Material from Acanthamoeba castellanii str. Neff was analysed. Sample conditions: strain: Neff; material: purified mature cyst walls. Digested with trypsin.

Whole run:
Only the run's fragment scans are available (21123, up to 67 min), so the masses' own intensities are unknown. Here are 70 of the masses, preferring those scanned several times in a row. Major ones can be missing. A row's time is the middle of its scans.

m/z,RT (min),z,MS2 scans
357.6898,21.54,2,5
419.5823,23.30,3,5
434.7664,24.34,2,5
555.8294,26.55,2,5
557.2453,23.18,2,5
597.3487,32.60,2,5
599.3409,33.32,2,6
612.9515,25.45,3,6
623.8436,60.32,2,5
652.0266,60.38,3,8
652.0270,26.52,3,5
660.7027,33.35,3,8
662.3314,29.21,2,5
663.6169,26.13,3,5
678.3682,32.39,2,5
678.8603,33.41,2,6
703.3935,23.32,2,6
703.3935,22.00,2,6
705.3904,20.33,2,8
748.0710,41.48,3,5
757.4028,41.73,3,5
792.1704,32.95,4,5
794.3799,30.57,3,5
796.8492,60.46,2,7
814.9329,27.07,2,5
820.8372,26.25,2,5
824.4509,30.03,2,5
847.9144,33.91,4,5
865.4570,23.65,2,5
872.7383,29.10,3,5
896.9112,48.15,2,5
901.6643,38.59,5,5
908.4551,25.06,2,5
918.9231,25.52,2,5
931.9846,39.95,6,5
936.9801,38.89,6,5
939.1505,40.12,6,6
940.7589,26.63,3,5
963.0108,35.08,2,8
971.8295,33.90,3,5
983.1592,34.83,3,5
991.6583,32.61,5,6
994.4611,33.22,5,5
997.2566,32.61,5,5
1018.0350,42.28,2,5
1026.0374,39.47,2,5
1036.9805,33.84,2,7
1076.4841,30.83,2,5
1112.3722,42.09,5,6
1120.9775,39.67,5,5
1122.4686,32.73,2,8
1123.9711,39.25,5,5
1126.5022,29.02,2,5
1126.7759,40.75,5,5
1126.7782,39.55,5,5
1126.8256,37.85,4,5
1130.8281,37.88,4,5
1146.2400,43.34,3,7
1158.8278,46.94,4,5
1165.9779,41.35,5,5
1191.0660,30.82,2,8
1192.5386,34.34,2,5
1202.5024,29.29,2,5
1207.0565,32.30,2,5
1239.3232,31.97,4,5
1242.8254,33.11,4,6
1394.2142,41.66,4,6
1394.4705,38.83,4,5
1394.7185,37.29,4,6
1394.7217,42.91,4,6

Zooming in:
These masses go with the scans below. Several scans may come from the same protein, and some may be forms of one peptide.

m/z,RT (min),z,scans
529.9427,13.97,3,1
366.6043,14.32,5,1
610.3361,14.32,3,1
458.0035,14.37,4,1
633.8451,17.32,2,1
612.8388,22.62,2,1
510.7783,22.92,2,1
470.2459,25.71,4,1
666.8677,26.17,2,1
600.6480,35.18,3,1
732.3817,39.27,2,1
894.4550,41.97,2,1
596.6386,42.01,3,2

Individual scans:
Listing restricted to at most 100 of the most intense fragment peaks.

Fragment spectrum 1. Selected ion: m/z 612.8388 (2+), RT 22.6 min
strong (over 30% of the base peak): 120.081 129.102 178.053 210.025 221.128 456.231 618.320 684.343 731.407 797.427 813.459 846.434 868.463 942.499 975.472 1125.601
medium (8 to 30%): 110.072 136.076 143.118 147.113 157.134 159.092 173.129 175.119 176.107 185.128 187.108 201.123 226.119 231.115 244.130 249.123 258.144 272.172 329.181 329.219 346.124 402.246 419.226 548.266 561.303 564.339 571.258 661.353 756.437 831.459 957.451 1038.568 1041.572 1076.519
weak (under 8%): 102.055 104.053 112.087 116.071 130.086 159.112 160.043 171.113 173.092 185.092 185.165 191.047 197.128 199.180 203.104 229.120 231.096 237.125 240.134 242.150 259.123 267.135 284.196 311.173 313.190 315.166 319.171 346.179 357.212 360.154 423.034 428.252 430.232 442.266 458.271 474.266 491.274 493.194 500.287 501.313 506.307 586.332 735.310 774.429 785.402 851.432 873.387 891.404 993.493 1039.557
What it could be:
1. VSGIALIDHSGR (high, 99%)
Explained peaks:
110.07	imm. H
112.09	imm. R-NH3
159.11	a2
175.12	y1
187.11	b2
226.12	b3-H2O
240.13	int. SGI-H2O
242.15	int. GIA
244.13	b3
258.14	int. SGI
319.17	y3
329.18	int. SGIA
329.22	a4
357.21	b4
428.25	b5
456.23	y4
491.27	y9^2
571.26	y5
684.34	y6
797.43	y7
851.43	y8-NH3
868.46	y8
1038.57	y10
1125.60	y11

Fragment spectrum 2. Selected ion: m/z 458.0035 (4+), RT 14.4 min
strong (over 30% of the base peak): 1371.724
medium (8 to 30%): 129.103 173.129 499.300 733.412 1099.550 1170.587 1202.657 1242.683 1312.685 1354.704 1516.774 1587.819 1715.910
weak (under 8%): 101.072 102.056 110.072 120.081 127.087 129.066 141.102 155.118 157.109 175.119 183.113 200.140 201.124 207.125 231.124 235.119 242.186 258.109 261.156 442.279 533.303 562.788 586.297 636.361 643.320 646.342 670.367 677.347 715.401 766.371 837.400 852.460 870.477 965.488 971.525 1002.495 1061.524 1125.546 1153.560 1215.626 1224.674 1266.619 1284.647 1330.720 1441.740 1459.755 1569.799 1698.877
What it could be:
1. LKAGEQGFKHPHGPAVR (high, 99%)
Explained peaks:
101.07	imm. Q
102.06	imm. E
110.07	imm. H
120.08	imm. F
157.11	y1-H2O
175.12	y1
242.19	b2
258.11	int. AGE
442.28	y4
499.30	y5
636.36	y6
733.41	y7
870.48	y8
1202.66	y11
1312.69	b12-H2O
1441.74	y13-H2O
1459.76	y13
1516.77	y14
1569.80	y15-H2O
1587.82	y15
1698.88	y16-NH3
1715.91	y16

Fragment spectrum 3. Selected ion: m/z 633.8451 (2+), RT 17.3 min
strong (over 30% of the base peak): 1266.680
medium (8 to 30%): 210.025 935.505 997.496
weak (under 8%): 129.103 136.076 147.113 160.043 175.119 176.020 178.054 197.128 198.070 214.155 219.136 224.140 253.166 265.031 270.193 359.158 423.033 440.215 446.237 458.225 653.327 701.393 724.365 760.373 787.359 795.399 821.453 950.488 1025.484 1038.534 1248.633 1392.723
What it could be:
1. LRPLPEDEAAR (high, 99%)
Explained peaks:
175.12	y1
253.17	b2-NH3
270.19	b2
446.24	y4
787.36	y7
821.45	b7
950.49	b8
997.50	y9
1266.68	precursor

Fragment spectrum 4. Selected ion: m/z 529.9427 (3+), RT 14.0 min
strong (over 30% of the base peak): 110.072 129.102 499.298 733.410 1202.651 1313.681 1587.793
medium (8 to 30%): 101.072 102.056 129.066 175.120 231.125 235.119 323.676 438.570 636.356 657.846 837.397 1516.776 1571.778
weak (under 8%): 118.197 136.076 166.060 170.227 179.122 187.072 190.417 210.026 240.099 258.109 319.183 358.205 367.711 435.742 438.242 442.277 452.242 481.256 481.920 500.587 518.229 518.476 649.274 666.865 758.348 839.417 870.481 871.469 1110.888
Relative to scan 2, this peptide measures about 241.18 Da lighter. Shared peaks include that scan's y1, y4, y5, y6, y7, y11 and y14.
What it could be:
1. AGEQGFKHPHGPAVR (high, 99%)
Explained peaks:
101.07	a2
102.06	imm. E
110.07	imm. H
129.07	b2
175.12	y1
187.07	int. GE
235.12	int. HP
240.10	b3-H2O
258.11	b3
435.74	y8^2
442.28	y4
499.30	y5
636.36	y6
733.41	y7
837.40	b8-H2O
1202.65	y11
1313.68	y12-NH3
1516.78	y14

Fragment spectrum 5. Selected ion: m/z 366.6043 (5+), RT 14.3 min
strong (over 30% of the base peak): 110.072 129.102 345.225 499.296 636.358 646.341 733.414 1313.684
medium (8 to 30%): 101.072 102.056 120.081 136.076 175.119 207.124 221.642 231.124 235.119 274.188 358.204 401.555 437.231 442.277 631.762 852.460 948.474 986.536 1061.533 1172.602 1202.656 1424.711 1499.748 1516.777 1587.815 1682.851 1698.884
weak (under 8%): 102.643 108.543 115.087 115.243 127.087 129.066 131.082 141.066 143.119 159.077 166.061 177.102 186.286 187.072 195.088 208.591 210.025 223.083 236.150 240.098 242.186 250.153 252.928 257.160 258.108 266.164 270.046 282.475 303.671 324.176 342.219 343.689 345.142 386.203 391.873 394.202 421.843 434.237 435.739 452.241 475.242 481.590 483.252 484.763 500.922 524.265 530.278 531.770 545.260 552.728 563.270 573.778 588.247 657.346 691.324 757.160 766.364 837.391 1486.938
The same neutral mass as scan 2, in a different charge state and at about the same time. The peaks in common include scan 2's b2, y1, y4, y6, y7, y11, y14 and y15.
What it could be:
1. LKAGEQGFKHPHGPAVR (high, 99%)
Explained peaks:
101.07	imm. Q
102.06	imm. E
110.07	imm. H
120.08	imm. F
129.07	int. AG
159.08	int. GE-CO
175.12	y1
187.07	int. GE
195.09	int. HG
207.12	int. HP-CO
221.64	y4^2
235.12	int. HP
240.10	int. EQ-H2O
242.19	b2
250.15	y5^2
257.16	y2-NH3
258.11	int. EQ
266.16	int. KH
274.19	y2
345.23	y3
386.20	int. KAGE
401.56	y11^3
435.74	y8^2
442.28	y4
636.36	y6
657.35	b12-NH3^2
733.41	y7
1202.66	y11
1313.68	b12-NH3
1499.75	y14-NH3
1516.78	y14
1587.82	y15
1698.88	y16-NH3

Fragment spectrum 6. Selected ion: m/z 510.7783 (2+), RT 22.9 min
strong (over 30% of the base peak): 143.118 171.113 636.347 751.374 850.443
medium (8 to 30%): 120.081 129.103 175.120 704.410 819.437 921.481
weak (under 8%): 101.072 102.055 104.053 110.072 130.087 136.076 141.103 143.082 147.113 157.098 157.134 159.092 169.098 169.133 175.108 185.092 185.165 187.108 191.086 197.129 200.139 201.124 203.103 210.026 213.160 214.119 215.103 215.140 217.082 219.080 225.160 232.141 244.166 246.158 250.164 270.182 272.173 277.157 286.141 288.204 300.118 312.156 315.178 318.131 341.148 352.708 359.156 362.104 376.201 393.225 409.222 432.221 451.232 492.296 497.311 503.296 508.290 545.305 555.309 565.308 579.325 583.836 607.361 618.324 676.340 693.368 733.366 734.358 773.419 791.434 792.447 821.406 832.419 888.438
What it could be:
1. VAVDGSVFAR (high, 99%)
Explained peaks:
120.08	imm. F
143.12	a2
169.10	int. SV-H2O
171.11	b2
175.12	y1
187.11	int. SV
215.10	int. VD
246.16	y2
270.18	b3
286.14	int. AVD
359.16	int. VDGS
376.20	y3-NH3
393.23	y3
492.30	y4
579.33	y5
636.35	y6
733.37	y7-H2O
751.37	y7
850.44	y8
921.48	y9
Likely co-fragmented peptide: TTDPVVSFR, charge 2, m/z 511.27; its peaks: b2 203.10, b3 318.13, y3 409.22, y4 508.29, y5 607.36, y6 704.41, y7 819.44

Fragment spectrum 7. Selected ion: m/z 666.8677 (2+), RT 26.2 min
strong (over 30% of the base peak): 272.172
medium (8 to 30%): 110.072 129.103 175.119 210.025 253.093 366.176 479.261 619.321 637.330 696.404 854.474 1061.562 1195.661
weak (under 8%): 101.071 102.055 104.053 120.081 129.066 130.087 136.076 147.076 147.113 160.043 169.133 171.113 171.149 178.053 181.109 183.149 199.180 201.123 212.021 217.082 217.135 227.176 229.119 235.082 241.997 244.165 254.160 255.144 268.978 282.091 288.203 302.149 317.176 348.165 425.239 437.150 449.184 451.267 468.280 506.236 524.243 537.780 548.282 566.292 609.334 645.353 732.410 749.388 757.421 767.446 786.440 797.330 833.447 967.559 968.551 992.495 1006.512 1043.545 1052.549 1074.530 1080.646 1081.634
What it could be:
1. HDLLSAPVIDPR (high, 99%)
Explained peaks:
110.07	imm. H
175.12	y1
199.18	int. LL-CO
201.12	int. LS
227.18	int. LL
229.12	int. DL
235.08	b2-H2O
253.09	b2
254.16	y2-H2O
255.14	y2-NH3
272.17	y2
348.17	b3-H2O
366.18	b3
425.24	int. PVID
451.27	a4
479.26	b4
548.28	b5-H2O
566.29	b5
609.33	a6
619.32	b6-H2O
637.33	b6
696.40	y6
767.45	y7
833.45	b8
854.47	y8
967.56	y9
1043.55	b10-H2O
1061.56	b10
1080.65	y10
1195.66	y11

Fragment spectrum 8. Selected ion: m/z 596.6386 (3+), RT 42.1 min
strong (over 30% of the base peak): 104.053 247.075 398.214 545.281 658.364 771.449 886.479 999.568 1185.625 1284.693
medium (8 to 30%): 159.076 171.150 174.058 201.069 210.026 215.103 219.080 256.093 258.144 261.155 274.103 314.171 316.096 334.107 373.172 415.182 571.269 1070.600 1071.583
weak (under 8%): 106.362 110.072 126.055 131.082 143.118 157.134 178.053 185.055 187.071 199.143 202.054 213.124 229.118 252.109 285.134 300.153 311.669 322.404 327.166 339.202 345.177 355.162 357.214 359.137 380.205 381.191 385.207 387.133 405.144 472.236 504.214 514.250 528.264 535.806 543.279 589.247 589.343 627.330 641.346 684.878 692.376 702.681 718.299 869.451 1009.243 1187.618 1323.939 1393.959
What it could be:
1. MDSAVVDALDILFHNK (high, 99%)
Explained peaks:
104.05	imm. M
110.07	imm. H
131.08	y2^2
159.08	int. SA
171.15	int. VV-CO
187.07	int. DA
199.14	int. VV
215.10	int. VD
219.08	a2
229.12	int. LD
247.08	b2
252.11	int. HN
256.09	int. DSA-H2O
258.14	int. SAV
261.16	y2
274.10	int. DSA
285.13	int. FH
300.15	int. DAL
314.17	int. VVD
316.10	b3-H2O
334.11	b3
357.21	int. SAVV
373.17	int. DSAV
380.21	y3-H2O
381.19	y3-NH3
385.21	int. AVVD
387.13	b4-H2O
398.21	y3
405.14	b4
415.18	int. DALD
504.21	b5
528.26	y4-NH3
535.81	y9^2
545.28	y4
641.35	y5-NH3
658.36	y5
692.38	y12^2
718.30	b7
771.45	y6
869.45	y7-NH3
886.48	y7
999.57	y8
1070.60	y9
1185.63	y10
1284.69	y11

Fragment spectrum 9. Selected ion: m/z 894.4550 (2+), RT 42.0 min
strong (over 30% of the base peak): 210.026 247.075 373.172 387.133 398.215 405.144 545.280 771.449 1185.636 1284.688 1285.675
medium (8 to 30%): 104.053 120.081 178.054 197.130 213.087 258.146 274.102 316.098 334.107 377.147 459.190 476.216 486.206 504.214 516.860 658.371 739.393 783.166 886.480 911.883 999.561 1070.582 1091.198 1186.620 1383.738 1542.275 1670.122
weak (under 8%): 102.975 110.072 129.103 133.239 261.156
Same neutral mass as scan 8, at another charge and at about the same time. The peaks in common include scan 8's y4, y5, y6, y7, y8, y9, y10 and y11.
What it could be:
1. MDSAVVDALDILFHNK (high, 99%)
Explained peaks:
104.05	imm. M
110.07	imm. H
120.08	imm. F
129.10	y1-H2O
247.08	b2
258.15	int. SAV
261.16	y2
274.10	int. DSA
316.10	b3-H2O
334.11	b3
373.17	int. DSAV
377.15	a4
387.13	b4-H2O
398.22	y3
405.14	b4
476.22	a5
486.21	b5-H2O
504.21	b5
545.28	y4
658.37	y5
771.45	y6
886.48	y7
999.56	y8
1070.58	y9
1185.64	y10
1284.69	y11
1383.74	y12

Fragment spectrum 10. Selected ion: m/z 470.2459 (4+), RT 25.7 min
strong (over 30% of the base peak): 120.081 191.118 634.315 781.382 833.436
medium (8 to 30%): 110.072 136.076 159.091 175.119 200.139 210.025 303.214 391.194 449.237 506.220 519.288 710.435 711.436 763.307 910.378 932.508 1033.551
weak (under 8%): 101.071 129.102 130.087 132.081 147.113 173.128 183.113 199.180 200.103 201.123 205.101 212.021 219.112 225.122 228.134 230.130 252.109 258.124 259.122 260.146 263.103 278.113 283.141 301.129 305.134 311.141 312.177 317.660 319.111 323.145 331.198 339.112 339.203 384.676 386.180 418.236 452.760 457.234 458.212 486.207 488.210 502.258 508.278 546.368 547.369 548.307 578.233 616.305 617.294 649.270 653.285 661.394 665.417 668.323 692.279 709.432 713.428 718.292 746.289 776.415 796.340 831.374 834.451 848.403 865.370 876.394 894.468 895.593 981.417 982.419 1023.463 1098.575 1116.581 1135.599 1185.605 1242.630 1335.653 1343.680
What it could be:
1. WAQLTGSTTVGDLVHHR (high, 99%)
Explained peaks:
101.07	imm. Q
110.07	imm. H
159.09	imm. W
175.12	y1
225.12	y3^2
230.13	a2
258.12	b2
312.18	y2
331.20	y5^2
386.18	b3
449.24	y3
508.28	y9-H2O^2
548.31	y4
661.39	y5
776.42	y6
833.44	y7
932.51	y8
1033.55	y9
1116.58	y10-H2O

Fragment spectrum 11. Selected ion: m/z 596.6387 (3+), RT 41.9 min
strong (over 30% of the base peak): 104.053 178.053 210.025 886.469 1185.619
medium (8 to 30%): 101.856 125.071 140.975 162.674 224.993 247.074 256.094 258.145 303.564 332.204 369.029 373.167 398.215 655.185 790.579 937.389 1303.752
The same precursor as scan 8 and at about the same time. Recurring here: that scan's b2, y3, y7 and y10.
What it could be:
1. MDSAVVDALDILFHNK (fairly high, 90%)
Explained peaks:
104.05	imm. M
247.07	b2
258.15	int. SAV
398.22	y3
886.47	y7
1185.62	y10

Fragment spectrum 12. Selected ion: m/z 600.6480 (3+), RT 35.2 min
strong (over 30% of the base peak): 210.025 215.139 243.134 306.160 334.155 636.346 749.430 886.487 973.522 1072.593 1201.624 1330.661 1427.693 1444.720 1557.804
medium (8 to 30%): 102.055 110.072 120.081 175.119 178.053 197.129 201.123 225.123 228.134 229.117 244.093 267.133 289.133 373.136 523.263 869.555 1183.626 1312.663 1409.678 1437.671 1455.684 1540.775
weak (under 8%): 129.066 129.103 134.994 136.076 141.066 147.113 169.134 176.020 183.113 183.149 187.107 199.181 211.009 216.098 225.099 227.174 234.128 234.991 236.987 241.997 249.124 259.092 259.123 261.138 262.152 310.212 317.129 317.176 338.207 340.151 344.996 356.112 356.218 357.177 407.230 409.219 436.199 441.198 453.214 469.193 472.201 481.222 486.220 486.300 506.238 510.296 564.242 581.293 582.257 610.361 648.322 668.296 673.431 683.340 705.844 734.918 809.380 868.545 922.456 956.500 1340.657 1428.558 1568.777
What it could be:
1. ELLNEEVSHILNFSR (high, 99%)
Explained peaks:
102.06	a1
110.07	imm. H
120.08	imm. F
175.12	y1
187.11	int. VS
199.18	int. LL-CO
201.12	int. EV-CO
215.14	a2
216.10	int. NE-CO
225.10	int. SH
225.12	b2-H2O
227.17	int. LL
228.13	int. LN
229.12	int. EV
243.13	b2
244.09	int. NE
259.09	int. EE
262.15	y2
338.21	b3-H2O
356.22	b3
357.18	int. LNE
373.14	int. NEE
409.22	y3
472.20	int. NEEV
486.22	int. LNEE
506.24	y4-NH3
523.26	y4
581.29	b5-H2O
636.35	y5
749.43	y6
886.49	y7
956.50	y8-NH3
973.52	y8
1072.59	y9
1183.63	y10-H2O
1201.62	y10
1312.66	y11-H2O
1427.69	y12-NH3
1444.72	y12
1540.78	y13-NH3
1557.80	y13

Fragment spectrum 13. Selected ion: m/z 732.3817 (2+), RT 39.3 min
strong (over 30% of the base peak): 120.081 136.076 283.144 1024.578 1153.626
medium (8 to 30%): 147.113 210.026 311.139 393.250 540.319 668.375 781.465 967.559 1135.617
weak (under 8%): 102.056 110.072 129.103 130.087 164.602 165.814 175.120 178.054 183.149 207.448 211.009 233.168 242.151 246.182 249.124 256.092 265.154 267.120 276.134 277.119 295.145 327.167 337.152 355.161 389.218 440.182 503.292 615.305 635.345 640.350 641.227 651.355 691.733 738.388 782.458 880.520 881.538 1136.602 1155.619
What it could be:
1. YFEGSVLQFFVK (high, 99%)
Explained peaks:
102.06	imm. E
120.08	imm. F
129.10	y1-H2O
130.09	y1-NH3
136.08	imm. Y
147.11	y1
242.15	int. LQ
246.18	y2
249.12	int. FE-CO
276.13	int. QF
277.12	int. FE
283.14	a2
295.15	int. FF
311.14	b2
389.22	int. LQF
393.25	y3
440.18	b3
540.32	y4
651.36	y5-NH3
668.38	y5
781.47	y6
967.56	y8
1024.58	y9
1135.62	y10-H2O
1136.60	y10-NH3
1153.63	y10

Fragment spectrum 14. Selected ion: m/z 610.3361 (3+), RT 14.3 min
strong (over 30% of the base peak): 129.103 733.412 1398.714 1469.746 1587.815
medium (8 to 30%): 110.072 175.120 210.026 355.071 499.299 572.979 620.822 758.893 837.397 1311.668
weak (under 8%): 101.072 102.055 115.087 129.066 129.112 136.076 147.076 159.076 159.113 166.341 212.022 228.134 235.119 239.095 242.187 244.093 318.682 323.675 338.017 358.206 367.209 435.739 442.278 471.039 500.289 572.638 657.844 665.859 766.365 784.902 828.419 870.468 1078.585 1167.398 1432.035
The same neutral mass as scan 5, in a different charge state and at about the same time. Recurring here: scan 5's b2, y1, y4, y7, y8^2 and y15.
What it could be:
1. LKAGEQGFKHPHGPAVR (high, 99%)
Explained peaks:
101.07	imm. Q
102.06	imm. E
110.07	imm. H
175.12	y1
242.19	b2
318.68	y6^2
367.21	y7^2
435.74	y8^2
442.28	y4
499.30	y5
572.64	y16^3
665.86	b12^2
733.41	y7
758.89	y14^2
870.47	y8
1078.59	b10-H2O
1587.82	y15

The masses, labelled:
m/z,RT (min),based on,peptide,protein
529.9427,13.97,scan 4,AGEQGFKHPHGPAVR,Uncharacterized protein (L8GY78)
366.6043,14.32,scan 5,LKAGEQGFKHPHGPAVR,Uncharacterized protein (L8GY78)
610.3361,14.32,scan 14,LKAGEQGFKHPHGPAVR,Uncharacterized protein (L8GY78)
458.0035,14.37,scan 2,LKAGEQGFKHPHGPAVR,Uncharacterized protein (L8GY78)
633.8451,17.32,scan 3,LRPLPEDEAAR,Uncharacterized protein (L8GY78)
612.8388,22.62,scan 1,VSGIALIDHSGR,CBS domain containing protein (L8GL09)
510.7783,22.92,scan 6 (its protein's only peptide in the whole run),VAVDGSVFAR,RNA-directed RNA polymerase (L8GF11) (rests on one peptide)
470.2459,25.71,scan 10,WAQLTGSTTVGDLVHHR,CBS domain containing protein (L8GL09)
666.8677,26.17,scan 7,HDLLSAPVIDPR,CBS domain containing protein (L8GL09)
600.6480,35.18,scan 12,ELLNEEVSHILNFSR,CBS domain containing protein (L8GL09)
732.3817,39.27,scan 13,YFEGSVLQFFVK,CBS domain containing protein (L8GL09)
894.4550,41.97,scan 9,MDSAVVDALDILFHNK,CBS domain containing protein (L8GL09)
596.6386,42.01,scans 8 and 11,MDSAVVDALDILFHNK,CBS domain containing protein (L8GL09)

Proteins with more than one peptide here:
- Scans 1, 7, 8, 9, 10, 11, 12 and 13: 6 peptides of CBS domain containing protein (ACA1_341560, L8GL09). These scans cover residues 59-75, 112-123, 157-171, 261-288 and 308-319 of its 385 residues.
- Scans 2, 3, 4, 5 and 14: 3 peptides of Uncharacterized protein (ACA1_206740, L8GY78). These scans cover residues 42-52 and 100-116 of its 127 residues.